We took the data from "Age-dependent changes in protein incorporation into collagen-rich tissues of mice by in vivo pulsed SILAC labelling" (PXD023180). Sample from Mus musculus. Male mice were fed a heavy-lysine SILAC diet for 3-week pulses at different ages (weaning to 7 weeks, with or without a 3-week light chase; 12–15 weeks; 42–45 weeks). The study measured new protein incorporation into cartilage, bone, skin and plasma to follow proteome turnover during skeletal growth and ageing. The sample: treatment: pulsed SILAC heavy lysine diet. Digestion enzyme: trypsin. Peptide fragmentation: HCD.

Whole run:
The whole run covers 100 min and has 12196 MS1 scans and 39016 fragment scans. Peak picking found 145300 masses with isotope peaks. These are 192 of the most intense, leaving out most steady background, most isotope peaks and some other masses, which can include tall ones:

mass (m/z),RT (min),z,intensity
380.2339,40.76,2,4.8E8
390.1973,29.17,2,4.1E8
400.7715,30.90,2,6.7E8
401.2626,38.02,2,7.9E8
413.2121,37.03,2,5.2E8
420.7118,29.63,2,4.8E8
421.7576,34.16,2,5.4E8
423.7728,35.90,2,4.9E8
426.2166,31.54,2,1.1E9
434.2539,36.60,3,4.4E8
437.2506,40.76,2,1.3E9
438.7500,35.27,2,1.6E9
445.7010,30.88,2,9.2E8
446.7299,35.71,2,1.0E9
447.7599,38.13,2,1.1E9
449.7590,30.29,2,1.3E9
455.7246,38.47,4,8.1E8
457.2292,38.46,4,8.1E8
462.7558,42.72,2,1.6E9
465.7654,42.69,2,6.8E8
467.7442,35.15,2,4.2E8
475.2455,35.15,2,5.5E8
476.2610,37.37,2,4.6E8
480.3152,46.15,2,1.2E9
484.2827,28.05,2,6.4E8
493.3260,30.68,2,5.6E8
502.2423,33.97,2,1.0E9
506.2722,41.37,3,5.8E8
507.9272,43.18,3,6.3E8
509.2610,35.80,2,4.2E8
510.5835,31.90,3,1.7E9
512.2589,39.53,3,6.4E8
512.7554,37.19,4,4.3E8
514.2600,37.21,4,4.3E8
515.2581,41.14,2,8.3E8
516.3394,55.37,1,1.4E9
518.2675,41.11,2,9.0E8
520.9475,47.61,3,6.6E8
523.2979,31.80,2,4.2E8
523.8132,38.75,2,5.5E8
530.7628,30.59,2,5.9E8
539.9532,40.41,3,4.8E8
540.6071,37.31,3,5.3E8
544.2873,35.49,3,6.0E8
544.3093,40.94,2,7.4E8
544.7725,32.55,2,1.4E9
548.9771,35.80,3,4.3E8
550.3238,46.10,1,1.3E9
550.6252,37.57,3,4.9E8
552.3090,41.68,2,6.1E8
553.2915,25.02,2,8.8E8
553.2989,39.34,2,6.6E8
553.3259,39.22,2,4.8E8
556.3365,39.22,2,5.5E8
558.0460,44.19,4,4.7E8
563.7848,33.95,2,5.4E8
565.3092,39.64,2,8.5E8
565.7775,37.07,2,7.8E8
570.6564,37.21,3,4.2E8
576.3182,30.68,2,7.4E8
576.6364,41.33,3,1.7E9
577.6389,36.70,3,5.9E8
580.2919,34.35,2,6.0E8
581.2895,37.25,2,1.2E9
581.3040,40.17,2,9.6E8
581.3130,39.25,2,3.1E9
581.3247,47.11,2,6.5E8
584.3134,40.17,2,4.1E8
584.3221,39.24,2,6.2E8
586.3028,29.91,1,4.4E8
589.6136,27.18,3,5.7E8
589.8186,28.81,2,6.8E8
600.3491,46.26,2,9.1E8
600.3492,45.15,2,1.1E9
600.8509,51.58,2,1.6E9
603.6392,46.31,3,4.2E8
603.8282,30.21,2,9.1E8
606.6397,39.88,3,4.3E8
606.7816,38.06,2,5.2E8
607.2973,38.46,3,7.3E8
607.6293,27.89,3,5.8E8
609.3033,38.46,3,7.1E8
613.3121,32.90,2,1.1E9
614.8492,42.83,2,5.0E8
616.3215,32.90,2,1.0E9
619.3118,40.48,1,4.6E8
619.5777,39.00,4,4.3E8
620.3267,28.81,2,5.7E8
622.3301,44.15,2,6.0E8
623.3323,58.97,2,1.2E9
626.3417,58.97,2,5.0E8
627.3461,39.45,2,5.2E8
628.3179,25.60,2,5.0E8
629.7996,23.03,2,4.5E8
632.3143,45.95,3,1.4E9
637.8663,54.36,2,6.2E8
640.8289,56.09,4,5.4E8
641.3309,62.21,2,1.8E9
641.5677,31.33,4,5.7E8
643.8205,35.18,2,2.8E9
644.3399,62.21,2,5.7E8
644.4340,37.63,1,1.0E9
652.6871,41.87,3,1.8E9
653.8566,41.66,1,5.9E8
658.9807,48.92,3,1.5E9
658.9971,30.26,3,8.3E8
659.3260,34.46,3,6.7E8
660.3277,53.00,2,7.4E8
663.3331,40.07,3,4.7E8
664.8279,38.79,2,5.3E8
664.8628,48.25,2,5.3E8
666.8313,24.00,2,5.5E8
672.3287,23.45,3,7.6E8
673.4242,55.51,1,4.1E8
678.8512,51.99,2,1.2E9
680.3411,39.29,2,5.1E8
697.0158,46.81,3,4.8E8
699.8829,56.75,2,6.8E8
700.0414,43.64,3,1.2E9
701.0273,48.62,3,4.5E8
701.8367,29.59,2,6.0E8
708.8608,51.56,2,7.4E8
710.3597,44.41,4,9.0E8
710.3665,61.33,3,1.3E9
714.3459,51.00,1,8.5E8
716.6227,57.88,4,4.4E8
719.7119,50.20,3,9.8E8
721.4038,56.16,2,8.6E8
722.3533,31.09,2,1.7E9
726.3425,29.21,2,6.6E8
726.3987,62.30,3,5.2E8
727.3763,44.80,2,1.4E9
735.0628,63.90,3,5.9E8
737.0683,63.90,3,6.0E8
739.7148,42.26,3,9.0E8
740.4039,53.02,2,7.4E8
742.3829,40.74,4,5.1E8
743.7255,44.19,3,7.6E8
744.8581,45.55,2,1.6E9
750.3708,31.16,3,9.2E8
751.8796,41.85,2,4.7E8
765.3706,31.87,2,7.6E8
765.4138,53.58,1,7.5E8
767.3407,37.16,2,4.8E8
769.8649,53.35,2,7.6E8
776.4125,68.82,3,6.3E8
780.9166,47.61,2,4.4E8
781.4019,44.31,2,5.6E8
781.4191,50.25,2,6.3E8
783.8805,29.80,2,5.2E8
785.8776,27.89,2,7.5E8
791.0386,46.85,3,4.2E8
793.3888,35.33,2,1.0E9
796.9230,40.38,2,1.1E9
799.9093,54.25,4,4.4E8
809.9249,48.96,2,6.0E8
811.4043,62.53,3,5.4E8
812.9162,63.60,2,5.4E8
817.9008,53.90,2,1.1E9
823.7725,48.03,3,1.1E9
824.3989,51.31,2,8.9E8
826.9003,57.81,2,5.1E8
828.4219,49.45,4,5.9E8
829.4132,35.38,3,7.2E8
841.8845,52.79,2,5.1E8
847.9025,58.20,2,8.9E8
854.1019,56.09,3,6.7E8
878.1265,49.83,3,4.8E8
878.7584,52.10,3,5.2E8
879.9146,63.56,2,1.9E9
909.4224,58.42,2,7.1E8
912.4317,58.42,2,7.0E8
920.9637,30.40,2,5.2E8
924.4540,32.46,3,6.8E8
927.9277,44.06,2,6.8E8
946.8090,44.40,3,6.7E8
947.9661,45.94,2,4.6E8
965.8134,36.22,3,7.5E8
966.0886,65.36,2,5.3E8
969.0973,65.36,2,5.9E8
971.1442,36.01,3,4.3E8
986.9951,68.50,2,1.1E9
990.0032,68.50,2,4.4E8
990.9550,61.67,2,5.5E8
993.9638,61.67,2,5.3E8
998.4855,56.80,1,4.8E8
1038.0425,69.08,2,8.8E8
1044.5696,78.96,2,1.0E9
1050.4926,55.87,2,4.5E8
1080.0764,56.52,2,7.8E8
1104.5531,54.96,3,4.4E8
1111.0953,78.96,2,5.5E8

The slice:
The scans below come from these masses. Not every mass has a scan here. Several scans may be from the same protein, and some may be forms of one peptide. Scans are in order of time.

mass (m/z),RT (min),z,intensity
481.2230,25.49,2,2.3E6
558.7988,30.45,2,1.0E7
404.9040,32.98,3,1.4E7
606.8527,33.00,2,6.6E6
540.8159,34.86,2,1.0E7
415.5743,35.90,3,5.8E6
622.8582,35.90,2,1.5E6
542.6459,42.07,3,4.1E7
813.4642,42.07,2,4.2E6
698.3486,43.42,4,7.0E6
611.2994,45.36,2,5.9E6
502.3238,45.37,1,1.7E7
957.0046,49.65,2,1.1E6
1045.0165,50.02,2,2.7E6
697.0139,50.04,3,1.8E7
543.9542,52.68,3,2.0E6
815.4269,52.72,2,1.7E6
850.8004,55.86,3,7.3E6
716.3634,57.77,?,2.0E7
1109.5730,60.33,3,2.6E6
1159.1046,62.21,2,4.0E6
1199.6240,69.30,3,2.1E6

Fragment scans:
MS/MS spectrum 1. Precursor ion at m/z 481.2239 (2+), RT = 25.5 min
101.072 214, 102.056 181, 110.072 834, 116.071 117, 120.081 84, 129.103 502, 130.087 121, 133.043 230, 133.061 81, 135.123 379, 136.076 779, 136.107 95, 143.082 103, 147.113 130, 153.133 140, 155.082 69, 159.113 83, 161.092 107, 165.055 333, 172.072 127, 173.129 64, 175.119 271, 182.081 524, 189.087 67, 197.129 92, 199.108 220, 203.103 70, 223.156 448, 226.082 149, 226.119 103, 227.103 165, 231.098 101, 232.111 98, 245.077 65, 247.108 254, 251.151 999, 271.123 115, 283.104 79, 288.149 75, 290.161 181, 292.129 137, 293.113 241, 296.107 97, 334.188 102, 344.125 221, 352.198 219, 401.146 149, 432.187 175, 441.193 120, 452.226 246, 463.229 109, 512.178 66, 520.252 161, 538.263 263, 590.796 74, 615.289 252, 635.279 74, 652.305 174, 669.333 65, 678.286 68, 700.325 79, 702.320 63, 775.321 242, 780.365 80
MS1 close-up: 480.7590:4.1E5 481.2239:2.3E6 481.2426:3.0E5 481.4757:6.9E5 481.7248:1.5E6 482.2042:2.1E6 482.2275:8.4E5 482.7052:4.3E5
Candidate peptides:
- HLTEGNQY: 99%
Protein: Titin (Ttn, A2ASS6)
Assignments: 251.151 b2, 110.072 H immonium, 136.076 Y immonium, 182.081 y1, 223.156 a2, 538.263 b5, 293.113 y2-NH3, 352.198 b3, 101.072 Q immonium, 102.056 E immonium, 652.305 b6, 520.252 b5-H2O, 292.129 y2-H2O, 172.072 int GN, 463.229 b4-H2O, 334.188 b3-H2O, 231.098 int TE, 780.365 b7, 635.279 b6-NH3, 203.103 int TE-CO

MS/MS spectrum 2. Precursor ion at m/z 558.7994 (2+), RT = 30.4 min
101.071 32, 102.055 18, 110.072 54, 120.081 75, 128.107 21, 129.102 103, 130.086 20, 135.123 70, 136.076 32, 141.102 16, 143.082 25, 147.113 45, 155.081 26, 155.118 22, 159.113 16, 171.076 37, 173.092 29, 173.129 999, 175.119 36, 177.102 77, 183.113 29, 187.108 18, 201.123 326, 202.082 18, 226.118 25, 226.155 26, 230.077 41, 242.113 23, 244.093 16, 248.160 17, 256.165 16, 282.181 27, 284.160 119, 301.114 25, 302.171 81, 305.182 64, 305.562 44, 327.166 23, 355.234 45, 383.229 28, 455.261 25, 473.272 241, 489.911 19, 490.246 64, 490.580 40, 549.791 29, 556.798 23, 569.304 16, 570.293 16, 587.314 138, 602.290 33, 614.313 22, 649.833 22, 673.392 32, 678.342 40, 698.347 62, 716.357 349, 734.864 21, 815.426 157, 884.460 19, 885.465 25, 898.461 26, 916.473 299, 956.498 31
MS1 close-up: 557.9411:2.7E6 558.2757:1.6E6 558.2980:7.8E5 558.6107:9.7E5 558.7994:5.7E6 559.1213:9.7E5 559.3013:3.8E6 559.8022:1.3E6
Candidate peptides:
- SLTVENPAGTK: 99%
Protein: Titin (Ttn, A2ASS6)
Assignments: 173.129 a2, 716.357 y7, 201.123 b2, 916.473 y9, 473.272 y5, 815.426 y8, 587.314 y6, 284.160 b3-H2O, 129.102 y1-H2O, 302.171 b3, 305.182 y3, 698.347 y7-H2O, 147.113 y1, 183.113 b2-H2O, 549.791 precursor-H2O(2+), 383.229 b4-H2O, 898.461 y9-H2O, 455.261 y5-H2O, 226.118 int PAG, 327.166 int PAGT, 130.086 y1-NH3, 102.055 E immonium, 248.160 y2, 244.093 int EN, 570.293 y6-NH3, 569.304 y6-H2O

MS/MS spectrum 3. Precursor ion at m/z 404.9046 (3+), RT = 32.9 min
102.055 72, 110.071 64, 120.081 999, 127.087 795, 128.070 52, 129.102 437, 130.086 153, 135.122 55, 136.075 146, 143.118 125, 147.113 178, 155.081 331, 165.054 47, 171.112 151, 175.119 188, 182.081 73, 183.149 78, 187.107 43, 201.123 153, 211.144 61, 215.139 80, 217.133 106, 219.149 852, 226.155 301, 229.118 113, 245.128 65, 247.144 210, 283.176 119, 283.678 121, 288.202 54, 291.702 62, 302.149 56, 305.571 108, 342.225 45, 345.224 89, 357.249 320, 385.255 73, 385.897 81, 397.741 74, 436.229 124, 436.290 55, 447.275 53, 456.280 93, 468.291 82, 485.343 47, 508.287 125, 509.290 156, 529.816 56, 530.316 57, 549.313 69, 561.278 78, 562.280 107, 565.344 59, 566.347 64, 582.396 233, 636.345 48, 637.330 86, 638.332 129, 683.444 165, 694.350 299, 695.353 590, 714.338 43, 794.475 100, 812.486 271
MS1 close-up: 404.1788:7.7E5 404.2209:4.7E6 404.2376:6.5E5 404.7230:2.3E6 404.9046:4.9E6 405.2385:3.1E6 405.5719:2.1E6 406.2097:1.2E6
Candidate peptides:
- GPFVETPKPIK: 99%
Protein: Titin (Ttn, A2ASS6)
Assignments: 120.081 F immonium, 127.087 a2, 129.102 y1-H2O, 155.081 b2, 357.249 y3, 812.486 y7, 582.396 y5, 147.113 y1, 683.444 y6, 130.086 y1-NH3, 794.475 y7-H2O, 456.280 y8(2+), 385.897 y10(3+), 397.741 y7-H2O(2+), 102.055 E immonium, 291.702 y5(2+), 530.316 y9(2+) iso1, 302.149 b3, 529.816 y9(2+), 436.290 int PKPI, 447.275 y8-H2O(2+), 485.343 y4, 342.225 y6(2+)

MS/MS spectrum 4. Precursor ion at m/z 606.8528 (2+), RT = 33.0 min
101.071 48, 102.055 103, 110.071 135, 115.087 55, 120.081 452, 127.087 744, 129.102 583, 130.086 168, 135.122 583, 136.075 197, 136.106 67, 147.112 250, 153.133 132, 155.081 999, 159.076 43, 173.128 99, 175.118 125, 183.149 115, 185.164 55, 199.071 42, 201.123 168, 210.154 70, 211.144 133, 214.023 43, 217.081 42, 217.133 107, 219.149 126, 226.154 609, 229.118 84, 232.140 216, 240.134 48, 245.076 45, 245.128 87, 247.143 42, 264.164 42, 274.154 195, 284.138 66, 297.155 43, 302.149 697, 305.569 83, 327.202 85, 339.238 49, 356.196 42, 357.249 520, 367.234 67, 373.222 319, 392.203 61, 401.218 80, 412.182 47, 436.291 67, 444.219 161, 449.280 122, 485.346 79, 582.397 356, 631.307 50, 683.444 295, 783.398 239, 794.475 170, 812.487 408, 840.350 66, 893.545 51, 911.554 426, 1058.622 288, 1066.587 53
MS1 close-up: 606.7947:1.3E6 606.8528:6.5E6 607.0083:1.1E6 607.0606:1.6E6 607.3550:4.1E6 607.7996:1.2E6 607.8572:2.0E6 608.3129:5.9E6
The same neutral mass as scan 3, at another charge and at about the same time. Recurring here: scan 3's b2, b3, y1, y3, y4, y5, y6 and y7.
Candidate peptides:
- GPFVETPKPIK: 99%
Protein: Titin (Ttn, A2ASS6)
Assignments: 155.081 b2, 127.087 a2, 302.149 b3, 226.154 int PK, 129.102 y1-H2O, 357.249 y3, 120.081 F immonium, 911.554 y8, 812.487 y7, 582.397 y5, 373.222 a4, 683.444 y6, 1058.622 y9, 147.112 y1, 274.154 a3, 794.475 y7-H2O, 201.123 int VE-CO, 130.086 y1-NH3, 211.144 int PI, 219.149 int FV-CO, 183.149 int PI-CO, 217.133 int PF-CO, 102.055 E immonium, 245.128 int PF, 327.202 int TPK, 229.118 int VE, 401.218 b4, 485.346 y4, 436.291 int PKPI, 284.138 b3-H2O, 1066.587 b10, 893.545 y8-H2O, 631.307 b6, 339.238 y3-H2O, 247.143 int FV

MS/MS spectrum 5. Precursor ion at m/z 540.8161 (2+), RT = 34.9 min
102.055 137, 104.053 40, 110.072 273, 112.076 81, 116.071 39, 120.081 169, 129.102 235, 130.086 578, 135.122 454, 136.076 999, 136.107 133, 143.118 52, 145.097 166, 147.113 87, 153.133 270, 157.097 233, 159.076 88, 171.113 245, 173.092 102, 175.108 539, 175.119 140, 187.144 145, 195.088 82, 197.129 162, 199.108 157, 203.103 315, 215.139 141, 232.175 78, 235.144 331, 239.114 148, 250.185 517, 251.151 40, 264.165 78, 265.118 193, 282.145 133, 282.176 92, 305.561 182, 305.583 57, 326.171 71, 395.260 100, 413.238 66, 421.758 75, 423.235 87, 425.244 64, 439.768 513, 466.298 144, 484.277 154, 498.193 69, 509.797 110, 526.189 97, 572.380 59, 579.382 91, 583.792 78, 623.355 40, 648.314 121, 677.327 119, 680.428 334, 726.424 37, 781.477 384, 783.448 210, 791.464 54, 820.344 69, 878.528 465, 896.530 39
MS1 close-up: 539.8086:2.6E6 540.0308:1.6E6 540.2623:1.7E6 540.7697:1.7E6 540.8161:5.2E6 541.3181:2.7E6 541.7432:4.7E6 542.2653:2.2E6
Candidate peptides:
- TTPTTLALEK(+6): 99%
Protein: Titin (Ttn, A2ASS6)
Assignments: 175.108 a2, 439.768 y8(2+), 878.528 y8, 135.122 y1-H2O, 781.477 y7, 680.428 y6, 203.103 b2, 153.133 y1, 484.277 int PTTLA, 466.298 y4, 102.055 E immonium, 136.107 y1-NH3, 282.145 b3-H2O, 395.260 y3, 282.176 y2, 579.382 y5, 264.165 y2-H2O, 413.238 int PTTL

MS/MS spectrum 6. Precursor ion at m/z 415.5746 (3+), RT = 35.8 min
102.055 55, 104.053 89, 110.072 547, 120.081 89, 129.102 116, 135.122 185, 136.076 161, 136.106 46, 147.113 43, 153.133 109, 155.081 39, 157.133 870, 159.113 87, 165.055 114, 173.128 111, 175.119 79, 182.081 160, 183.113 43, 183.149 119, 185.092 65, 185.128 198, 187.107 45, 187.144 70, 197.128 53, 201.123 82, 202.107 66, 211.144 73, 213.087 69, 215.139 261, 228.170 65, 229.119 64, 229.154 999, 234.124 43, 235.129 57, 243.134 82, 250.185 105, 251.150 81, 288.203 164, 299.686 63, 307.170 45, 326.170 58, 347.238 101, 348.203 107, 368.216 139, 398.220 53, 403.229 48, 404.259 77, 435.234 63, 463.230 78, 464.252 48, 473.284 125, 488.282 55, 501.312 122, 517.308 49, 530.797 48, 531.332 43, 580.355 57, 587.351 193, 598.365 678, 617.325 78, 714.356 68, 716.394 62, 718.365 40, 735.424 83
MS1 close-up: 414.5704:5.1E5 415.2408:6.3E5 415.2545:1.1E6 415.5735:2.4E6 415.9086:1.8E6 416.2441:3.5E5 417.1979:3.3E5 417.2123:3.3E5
Candidate peptides:
- ALDPLHPPGPPK(+6): 99%
Protein: Titin (Ttn, A2ASS6)
Assignments: 157.133 a2, 598.365 y6, 110.072 H immonium, 185.128 b2, 135.122 y1-H2O, 368.216 y7(2+), 473.284 y9(2+), 501.312 y5, 183.149 int PL-CO, 153.133 y1, 348.203 int PLH, 250.185 y2, 347.238 y3, 735.424 y7, 201.123 int LD-CO, 251.150 int LH, 463.230 int DPLH, 404.259 y4, 211.144 int PL, 213.087 int DP, 185.092 int DP-CO, 229.119 int LD, 299.686 y6(2+), 326.170 int LDP, 530.797 y10(2+), 136.106 y1-NH3, 155.081 int PG

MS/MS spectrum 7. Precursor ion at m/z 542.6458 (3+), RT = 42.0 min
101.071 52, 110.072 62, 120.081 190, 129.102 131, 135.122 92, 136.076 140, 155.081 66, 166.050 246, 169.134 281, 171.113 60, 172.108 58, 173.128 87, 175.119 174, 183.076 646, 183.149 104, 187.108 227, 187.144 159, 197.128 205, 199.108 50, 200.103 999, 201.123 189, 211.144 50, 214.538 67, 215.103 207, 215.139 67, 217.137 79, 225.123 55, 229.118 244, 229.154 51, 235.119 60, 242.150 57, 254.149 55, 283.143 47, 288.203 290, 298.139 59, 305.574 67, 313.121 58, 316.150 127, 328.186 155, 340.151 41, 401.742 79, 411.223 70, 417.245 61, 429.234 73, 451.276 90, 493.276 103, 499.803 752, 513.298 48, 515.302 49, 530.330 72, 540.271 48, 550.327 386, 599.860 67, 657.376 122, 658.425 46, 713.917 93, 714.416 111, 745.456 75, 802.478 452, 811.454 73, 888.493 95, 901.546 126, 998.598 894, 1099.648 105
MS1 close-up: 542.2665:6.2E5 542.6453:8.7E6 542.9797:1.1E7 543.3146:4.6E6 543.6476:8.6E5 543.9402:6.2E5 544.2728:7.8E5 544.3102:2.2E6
Candidate peptides:
- AQIDVTPVGSKLEIR: 99%
Protein: Titin (Ttn, A2ASS6)
Assignments: 200.103 b2, 998.598 y9, 499.803 y9(2+), 183.076 b2-NH3, 802.478 y7, 550.327 y10(2+), 288.203 y2, 169.134 int PV-CO, 229.118 int ID, 187.108 int DV-CO, 215.103 int DV, 197.128 int PV, 201.123 int VT, 175.119 y1, 328.186 int IDV, 316.150 int DVT, 901.546 y8, 657.376 y12(2+), 714.416 y13(2+) iso1, 1099.648 y10, 713.917 y13(2+), 451.276 y8(2+), 173.128 int VT-CO, 401.742 y7(2+), 745.456 y6, 429.234 int IDVT, 530.330 y4, 599.860 y11(2+), 417.245 y3, 171.113 int TP-CO, 298.139 int DVT-H2O, 172.108 a2, 242.150 int QI, 254.149 int PVG, 101.071 Q immonium, 199.108 int TP, 513.298 y4-NH3, 658.425 y5

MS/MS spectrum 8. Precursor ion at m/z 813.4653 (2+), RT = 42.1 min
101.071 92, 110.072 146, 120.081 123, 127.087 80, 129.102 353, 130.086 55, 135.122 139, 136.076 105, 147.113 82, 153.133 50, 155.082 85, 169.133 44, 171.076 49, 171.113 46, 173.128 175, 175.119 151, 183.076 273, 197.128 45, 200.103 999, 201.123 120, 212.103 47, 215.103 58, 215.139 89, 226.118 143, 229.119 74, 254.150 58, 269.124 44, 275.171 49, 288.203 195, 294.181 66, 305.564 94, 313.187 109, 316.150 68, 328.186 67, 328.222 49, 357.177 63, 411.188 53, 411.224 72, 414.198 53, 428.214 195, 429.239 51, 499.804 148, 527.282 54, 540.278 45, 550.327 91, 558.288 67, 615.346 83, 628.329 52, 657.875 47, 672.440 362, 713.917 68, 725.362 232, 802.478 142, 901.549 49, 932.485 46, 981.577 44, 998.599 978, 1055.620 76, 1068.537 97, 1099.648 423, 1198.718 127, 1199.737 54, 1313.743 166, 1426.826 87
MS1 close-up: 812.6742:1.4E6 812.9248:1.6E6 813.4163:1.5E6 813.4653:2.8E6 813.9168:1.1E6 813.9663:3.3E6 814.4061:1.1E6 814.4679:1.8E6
The same neutral mass as scan 7, in a different charge state and at about the same time. Shared peaks include that scan's y2, y7, y8, y9, y9(2+), y10, y10(2+) and y13(2+).
Candidate peptides:
- AQIDVTPVGSKLEIR: 99%
Protein: Titin (Ttn, A2ASS6)
Assignments: 200.103 b2, 998.599 y9, 1099.648 y10, 183.076 b2-NH3, 288.203 y2, 428.214 b4, 173.128 int VT-CO, 1313.743 y12, 175.119 y1, 499.804 y9(2+), 802.478 y7, 1198.718 y11, 201.123 int VT, 313.187 b3, 101.071 Q immonium, 550.327 y10(2+), 1426.826 y13, 229.119 int ID, 316.150 int DVT, 713.917 y13(2+), 328.186 int IDV, 357.177 int QID, 254.150 int PVG, 215.103 int DV, 527.282 b5, 411.188 b4-NH3, 628.329 b6, 901.549 y8, 197.128 int PV, 981.577 y9-NH3, 169.133 int PV-CO

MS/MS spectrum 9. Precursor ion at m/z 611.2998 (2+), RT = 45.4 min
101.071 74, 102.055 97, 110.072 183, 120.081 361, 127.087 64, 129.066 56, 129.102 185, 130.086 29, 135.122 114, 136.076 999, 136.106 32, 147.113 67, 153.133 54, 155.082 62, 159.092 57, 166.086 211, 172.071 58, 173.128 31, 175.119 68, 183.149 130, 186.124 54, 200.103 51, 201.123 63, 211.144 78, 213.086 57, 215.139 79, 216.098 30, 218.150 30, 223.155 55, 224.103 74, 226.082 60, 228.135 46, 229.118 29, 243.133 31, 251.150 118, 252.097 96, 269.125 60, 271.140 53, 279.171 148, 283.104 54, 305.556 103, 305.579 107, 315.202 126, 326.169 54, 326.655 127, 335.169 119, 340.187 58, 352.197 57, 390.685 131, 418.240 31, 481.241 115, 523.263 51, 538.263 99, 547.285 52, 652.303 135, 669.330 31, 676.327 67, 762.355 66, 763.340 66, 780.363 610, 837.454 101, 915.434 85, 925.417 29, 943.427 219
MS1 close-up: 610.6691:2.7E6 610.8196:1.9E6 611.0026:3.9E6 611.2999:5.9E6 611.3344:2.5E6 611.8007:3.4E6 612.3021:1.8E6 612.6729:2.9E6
Relative to scan 1, this peptide measures about 260.15 Da heavier. Recurring here: that scan's b2, b3, b5, b6 and b7.
Candidate peptides:
- HLTEGNQYLF: 99%
Protein: Titin (Ttn, A2ASS6)
Assignments: 136.076 Y immonium, 780.363 b7, 120.081 F immonium, 943.427 b8, 166.086 y1, 110.072 H immonium, 279.171 y2, 652.303 b6, 390.685 b7(2+), 326.655 b6(2+), 251.150 b2, 481.241 b4, 538.263 b5, 102.055 E immonium, 915.434 a8, 215.139 int LT, 101.071 Q immonium, 763.340 b7-NH3, 762.355 b7-H2O, 172.071 int GN, 352.197 b3, 223.155 a2, 925.417 b8-H2O

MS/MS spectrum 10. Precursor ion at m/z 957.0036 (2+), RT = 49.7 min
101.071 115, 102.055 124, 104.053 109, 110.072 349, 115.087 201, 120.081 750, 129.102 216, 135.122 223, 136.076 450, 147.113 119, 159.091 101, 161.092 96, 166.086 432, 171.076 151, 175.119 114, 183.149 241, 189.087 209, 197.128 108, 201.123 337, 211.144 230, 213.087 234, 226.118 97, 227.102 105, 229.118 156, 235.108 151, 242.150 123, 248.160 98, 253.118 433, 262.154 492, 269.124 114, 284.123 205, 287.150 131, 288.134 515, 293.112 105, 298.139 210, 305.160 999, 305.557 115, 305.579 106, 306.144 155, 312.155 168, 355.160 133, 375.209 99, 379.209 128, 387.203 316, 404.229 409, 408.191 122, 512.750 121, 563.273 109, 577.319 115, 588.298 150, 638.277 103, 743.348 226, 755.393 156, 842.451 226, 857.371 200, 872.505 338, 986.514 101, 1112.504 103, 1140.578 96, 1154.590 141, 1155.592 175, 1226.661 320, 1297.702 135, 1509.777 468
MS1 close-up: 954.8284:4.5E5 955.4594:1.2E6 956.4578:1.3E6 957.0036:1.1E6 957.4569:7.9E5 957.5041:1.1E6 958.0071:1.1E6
Candidate peptides:
- FR(cit)VPDAPEQPVVTEVTK: 90%
Protein: Titin (Ttn, A2ASS6)
Assignments: 305.160 b2, 120.081 F immonium, 288.134 b2-NH3, 1509.777 y14, 404.229 b3, 872.505 y8, 1226.661 y11, 387.203 b3-NH3, 129.102 y1-H2O, 298.139 int APE, 284.123 int PDA, 312.155 int VPD, 755.393 y14(2+), 1297.702 y12, 355.160 int PEQ, 287.150 b2-H2O, 102.055 E immonium, 147.113 y1, 101.071 Q immonium, 577.319 y5, 638.277 int PDAPEQ, 248.160 y2

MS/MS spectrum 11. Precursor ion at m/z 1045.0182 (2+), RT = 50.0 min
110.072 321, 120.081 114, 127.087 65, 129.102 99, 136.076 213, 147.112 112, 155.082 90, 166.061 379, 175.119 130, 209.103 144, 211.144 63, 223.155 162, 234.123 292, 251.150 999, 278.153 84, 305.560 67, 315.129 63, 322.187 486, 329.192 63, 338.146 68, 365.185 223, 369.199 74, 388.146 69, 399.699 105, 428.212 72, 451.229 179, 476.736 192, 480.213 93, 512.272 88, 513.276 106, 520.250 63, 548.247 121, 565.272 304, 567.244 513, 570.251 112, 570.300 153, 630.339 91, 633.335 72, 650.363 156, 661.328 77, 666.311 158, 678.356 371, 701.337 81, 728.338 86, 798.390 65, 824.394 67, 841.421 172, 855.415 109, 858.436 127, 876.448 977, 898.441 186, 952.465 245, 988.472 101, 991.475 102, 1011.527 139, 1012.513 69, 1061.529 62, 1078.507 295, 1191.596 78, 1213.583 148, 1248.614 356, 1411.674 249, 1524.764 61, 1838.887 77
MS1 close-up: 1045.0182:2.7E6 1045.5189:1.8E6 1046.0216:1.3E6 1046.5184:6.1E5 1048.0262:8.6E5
Candidate peptides:
- IHAENLYGISDPLVSDSMK: 99%
Protein: Titin (Ttn, A2ASS6)
Assignments: 251.150 b2, 876.448 y8, 567.244 y5, 322.187 b3, 678.356 b6, 1248.614 y12, 110.072 H immonium, 565.272 b5, 1078.507 y10, 1411.674 y13, 365.185 y3, 136.076 Y immonium, 898.441 b8, 451.229 b4, 841.421 b7, 223.155 a2, 666.311 y6, 650.363 a6, 1213.583 b11, 209.103 int HA, 1011.527 b9, 858.436 y8-H2O, 548.247 b5-NH3, 147.112 y1, 991.475 y9, 988.472 y18(2+), 129.102 y1-H2O, 480.213 y4, 512.272 int PLVSD, 278.153 y2, 1191.596 y11, 661.328 b6-NH3, 1838.887 y17, 428.212 int AENL, 338.146 int HAE, 824.394 b7-NH3, 315.129 int AEN, 211.144 int PL, 1524.764 y14

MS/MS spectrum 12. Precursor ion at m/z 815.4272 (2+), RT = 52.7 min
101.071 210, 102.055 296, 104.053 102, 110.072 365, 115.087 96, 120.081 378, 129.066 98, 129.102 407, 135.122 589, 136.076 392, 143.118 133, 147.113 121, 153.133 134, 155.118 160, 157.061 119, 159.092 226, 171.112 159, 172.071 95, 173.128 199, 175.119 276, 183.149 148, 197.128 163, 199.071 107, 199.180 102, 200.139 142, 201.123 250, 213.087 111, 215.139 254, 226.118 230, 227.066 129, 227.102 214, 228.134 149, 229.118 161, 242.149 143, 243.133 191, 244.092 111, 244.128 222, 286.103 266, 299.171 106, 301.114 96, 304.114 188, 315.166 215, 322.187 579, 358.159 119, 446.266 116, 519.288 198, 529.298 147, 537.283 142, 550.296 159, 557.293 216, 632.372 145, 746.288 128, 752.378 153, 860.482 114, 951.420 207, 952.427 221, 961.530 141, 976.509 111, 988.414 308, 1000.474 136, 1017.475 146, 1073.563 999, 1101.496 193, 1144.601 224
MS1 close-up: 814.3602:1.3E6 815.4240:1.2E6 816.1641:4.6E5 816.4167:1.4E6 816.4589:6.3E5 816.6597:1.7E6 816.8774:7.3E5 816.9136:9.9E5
Candidate peptides:
- KDELAPPTLDLDFR: 99%
Protein: Titin (Ttn, A2ASS6)
Assignments: 1073.563 y9, 322.187 y2, 120.081 F immonium, 102.055 E immonium, 175.119 y1, 226.118 b2-H2O, 1144.601 y10, 244.128 b2, 557.293 b5, 227.102 b2-NH3, 550.296 y4, 529.298 a5, 537.283 y9(2+), 358.159 int DEL, 976.509 y8

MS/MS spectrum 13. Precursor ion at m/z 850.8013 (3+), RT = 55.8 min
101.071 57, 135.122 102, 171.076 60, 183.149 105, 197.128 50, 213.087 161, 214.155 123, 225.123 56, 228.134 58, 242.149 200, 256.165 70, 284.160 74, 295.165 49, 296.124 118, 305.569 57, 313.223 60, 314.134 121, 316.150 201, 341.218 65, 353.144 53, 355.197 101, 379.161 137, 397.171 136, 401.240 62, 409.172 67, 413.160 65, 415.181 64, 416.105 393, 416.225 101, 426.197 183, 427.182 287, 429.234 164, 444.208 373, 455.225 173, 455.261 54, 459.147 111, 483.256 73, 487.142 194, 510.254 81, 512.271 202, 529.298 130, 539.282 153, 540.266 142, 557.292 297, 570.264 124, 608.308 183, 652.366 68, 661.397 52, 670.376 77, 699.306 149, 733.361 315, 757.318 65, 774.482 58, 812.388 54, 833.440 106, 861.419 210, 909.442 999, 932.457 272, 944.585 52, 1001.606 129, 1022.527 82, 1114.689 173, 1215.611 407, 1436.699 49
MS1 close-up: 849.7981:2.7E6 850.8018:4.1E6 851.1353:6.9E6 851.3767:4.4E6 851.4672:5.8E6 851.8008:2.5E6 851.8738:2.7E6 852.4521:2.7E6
Candidate peptides:
- VK(+6)AENIIGLGLPDTTIPIEC(cam)QEK(+6): 90%
Protein: Titin (Ttn, A2ASS6)
Assignments: 909.442 y7, 1114.689 b11, 455.225 y7(2+), 699.306 y5, 1001.606 b10, 570.264 y4, 314.134 int PDT, 296.124 int PDT-H2O, 135.122 y1-H2O, 1022.527 y8, 757.318 int PIEC(cam)QE, 341.218 int NII, 415.181 int PDTT, 774.482 b7, 228.134 int GLG, 101.071 Q immonium, 812.388 y6, 661.397 b6, 944.585 b9, 1436.699 y12

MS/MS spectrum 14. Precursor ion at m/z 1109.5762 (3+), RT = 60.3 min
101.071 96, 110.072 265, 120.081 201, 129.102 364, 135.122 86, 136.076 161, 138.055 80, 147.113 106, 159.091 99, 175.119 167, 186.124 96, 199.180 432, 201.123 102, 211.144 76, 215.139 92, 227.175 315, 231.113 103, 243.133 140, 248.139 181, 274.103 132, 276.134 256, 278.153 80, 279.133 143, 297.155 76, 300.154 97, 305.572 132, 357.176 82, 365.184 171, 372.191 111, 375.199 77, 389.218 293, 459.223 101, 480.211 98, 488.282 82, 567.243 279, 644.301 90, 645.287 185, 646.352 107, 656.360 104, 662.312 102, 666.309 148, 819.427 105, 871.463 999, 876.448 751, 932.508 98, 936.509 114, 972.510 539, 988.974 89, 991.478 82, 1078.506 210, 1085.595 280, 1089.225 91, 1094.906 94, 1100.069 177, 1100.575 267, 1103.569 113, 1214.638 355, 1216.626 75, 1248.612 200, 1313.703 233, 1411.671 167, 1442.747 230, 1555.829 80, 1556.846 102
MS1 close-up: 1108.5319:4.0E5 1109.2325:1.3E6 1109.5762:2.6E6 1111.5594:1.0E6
Candidate peptides:
- LLEGKDYIFRIHAENLYGISDPLVSDSMK isolated at M+3: 95%
Protein: Titin (Ttn, A2ASS6)
Assignments: 876.448 y8, 199.180 a2, 129.102 y1-H2O, 227.175 b2, 567.243 y5, 110.072 H immonium, 1078.506 y10, 120.081 F immonium, 1248.612 y12, 365.184 y3, 1411.671 y13, 136.076 Y immonium, 666.309 y6, 147.113 y1, 819.427 b7, 656.360 b6, 1556.846 b13, 932.508 b8, 480.211 y4, 300.154 int LEG, 991.478 y9, 357.176 int ENL, 278.153 y2

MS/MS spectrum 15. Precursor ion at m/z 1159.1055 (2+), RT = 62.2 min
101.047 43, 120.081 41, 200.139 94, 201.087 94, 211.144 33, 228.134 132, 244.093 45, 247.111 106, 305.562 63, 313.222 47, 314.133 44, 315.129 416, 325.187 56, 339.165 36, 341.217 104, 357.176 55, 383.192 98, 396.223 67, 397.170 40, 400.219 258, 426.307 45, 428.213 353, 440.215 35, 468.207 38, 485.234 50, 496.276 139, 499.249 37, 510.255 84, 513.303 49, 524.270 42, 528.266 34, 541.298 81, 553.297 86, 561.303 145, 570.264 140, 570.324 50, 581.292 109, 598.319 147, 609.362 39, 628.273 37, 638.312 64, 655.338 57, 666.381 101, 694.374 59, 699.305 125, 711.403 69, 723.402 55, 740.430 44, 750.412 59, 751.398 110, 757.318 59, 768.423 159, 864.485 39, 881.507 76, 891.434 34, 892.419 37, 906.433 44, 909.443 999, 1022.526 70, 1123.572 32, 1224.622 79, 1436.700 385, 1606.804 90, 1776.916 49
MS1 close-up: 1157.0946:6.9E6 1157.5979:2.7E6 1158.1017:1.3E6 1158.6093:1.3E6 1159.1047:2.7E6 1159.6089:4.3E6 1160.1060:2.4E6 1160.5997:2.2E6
Compared with scan 13, this peptide measures about 233.19 Da lighter. Recurring here: scan 13's y4, y5, y7, y8 and y12. Shifted by that mass: scan 13's b6 to 428.213 (b4 here), b7 to 541.298 (b5 here), b9 to 711.403 (b7 here), b10 to 768.423 (b8 here), b11 to 881.507 (b9 here).
Candidate peptides:
- AENIIGLGLPDTTIPIEC(cam)QEK(+6): 99%
Protein: Titin (Ttn, A2ASS6)
Assignments: 909.443 y7, 315.129 b3, 1436.700 y12, 428.213 b4, 400.219 a4, 768.423 b8, 598.319 b6, 570.264 y4, 228.134 int NI, 699.305 y5, 751.398 b8-NH3, 581.292 b6-NH3, 341.217 int NII, 383.192 int GLPD, 200.139 int NI-CO, 201.087 b2, 1606.804 y14, 541.298 b5, 1224.622 y10, 881.507 b9, 1022.526 y8, 711.403 b7, 750.412 b8-H2O, 694.374 b7-NH3, 757.318 int PIEC(cam)QE, 357.176 int ENI, 570.324 a6, 1776.916 y16, 513.303 a5, 244.093 int EN, 314.133 int PDT, 740.430 a8, 524.270 b5-NH3, 864.485 b9-NH3, 628.273 int PIEC(cam)Q, 892.419 y7-NH3, 339.165 int ENI-H2O, 528.266 int PDTTI, 891.434 y7-H2O, 211.144 int LP, 1123.572 y9

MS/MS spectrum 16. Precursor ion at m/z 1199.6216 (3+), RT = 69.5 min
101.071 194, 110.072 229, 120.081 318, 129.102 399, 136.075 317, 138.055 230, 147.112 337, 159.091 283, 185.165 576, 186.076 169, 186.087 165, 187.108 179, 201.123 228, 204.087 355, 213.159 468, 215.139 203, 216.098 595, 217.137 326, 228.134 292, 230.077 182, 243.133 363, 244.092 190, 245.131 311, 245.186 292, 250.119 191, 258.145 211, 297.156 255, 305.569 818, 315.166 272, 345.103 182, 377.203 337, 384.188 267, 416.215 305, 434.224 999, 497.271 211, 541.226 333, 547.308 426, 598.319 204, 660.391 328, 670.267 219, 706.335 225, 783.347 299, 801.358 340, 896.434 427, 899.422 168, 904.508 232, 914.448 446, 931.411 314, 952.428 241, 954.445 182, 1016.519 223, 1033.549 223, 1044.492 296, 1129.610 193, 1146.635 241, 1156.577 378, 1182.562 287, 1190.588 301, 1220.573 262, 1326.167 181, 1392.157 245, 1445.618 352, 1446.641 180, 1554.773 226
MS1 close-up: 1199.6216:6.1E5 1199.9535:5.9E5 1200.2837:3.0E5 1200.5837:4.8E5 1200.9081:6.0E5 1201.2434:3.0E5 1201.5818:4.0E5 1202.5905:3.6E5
Candidate peptides:
- NTVSLTWNPPKYDGGSEIINYVLESRLIGTEK isolated at M+3: 45%
- NTVSLTWNPPKYDGGSEIIN(deam)YVLESRLIGTEK isolated at M+2: 10%
- NTVSLTWN(deam)PPKYDGGSEIINYVLESRLIGTEK isolated at M+2: 5%
Deamidation and a 13C precursor both add about 1 Da.
Protein: Titin (Ttn, A2ASS6), if the peptide is right
Assignments, assuming the first: 434.224 y4, 216.098 b2, 547.308 y5, 129.102 y1-H2O, 147.112 y1, 377.203 y3, 660.391 y6, 136.075 Y immonium, 416.215 y4-H2O, 159.091 W immonium, 315.166 b3, 384.188 b4-H2O, 297.156 b3-H2O, 258.145 y2-H2O, 497.271 b5-H2O, 598.319 b6-H2O, 230.077 int DGG, 899.422 b8-NH3

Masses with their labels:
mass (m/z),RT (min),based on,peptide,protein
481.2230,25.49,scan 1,HLTEGNQY,Ttn
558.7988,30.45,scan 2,SLTVENPAGTK,Ttn
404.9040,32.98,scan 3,GPFVETPKPIK,Ttn
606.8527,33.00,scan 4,GPFVETPKPIK,Ttn
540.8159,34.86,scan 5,TTPTTLALEK(+6),Ttn
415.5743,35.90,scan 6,ALDPLHPPGPPK(+6),Ttn
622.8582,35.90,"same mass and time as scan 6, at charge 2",ALDPLHPPGPPK(+6),Ttn
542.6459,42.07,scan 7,AQIDVTPVGSKLEIR,Ttn
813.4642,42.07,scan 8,AQIDVTPVGSKLEIR,Ttn
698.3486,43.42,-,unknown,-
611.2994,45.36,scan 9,HLTEGNQYLF,Ttn
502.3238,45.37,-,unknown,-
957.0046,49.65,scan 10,FR(cit)VPDAPEQPVVTEVTK,Ttn
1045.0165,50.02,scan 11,IHAENLYGISDPLVSDSMK,Ttn
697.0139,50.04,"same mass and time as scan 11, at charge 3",IHAENLYGISDPLVSDSMK,Ttn
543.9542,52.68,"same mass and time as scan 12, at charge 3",KDELAPPTLDLDFR,Ttn
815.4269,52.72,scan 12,KDELAPPTLDLDFR,Ttn
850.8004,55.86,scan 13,VK(+6)AENIIGLGLPDTTIPIEC(cam)QEK(+6),Ttn
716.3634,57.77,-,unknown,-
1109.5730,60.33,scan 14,LLEGKDYIFRIHAENLYGISDPLVSDSMK isolated at M+3,Ttn
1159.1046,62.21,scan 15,AENIIGLGLPDTTIPIEC(cam)QEK(+6),Ttn
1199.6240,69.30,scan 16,NTVSLTWNPPKYDGGSEIINYVLESRLIGTEK isolated at M+3 (only a guess),"Ttn, if the peptide is right"

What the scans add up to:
- Scans 1, 2, 3, 4, 5, 6, 7, 8, 9, 10, 11, 12, 13, 14 and 15: 13 peptides of Titin (Ttn, A2ASS6). These scans cover residues 18601-18614, 18658-18667, 18765-18793, 18798-18814, 19052-19066, 19077-19087, 19161-19170, 19181-19203 and 19271-19293 of its 35213 residues. Scan 16 may belong here too.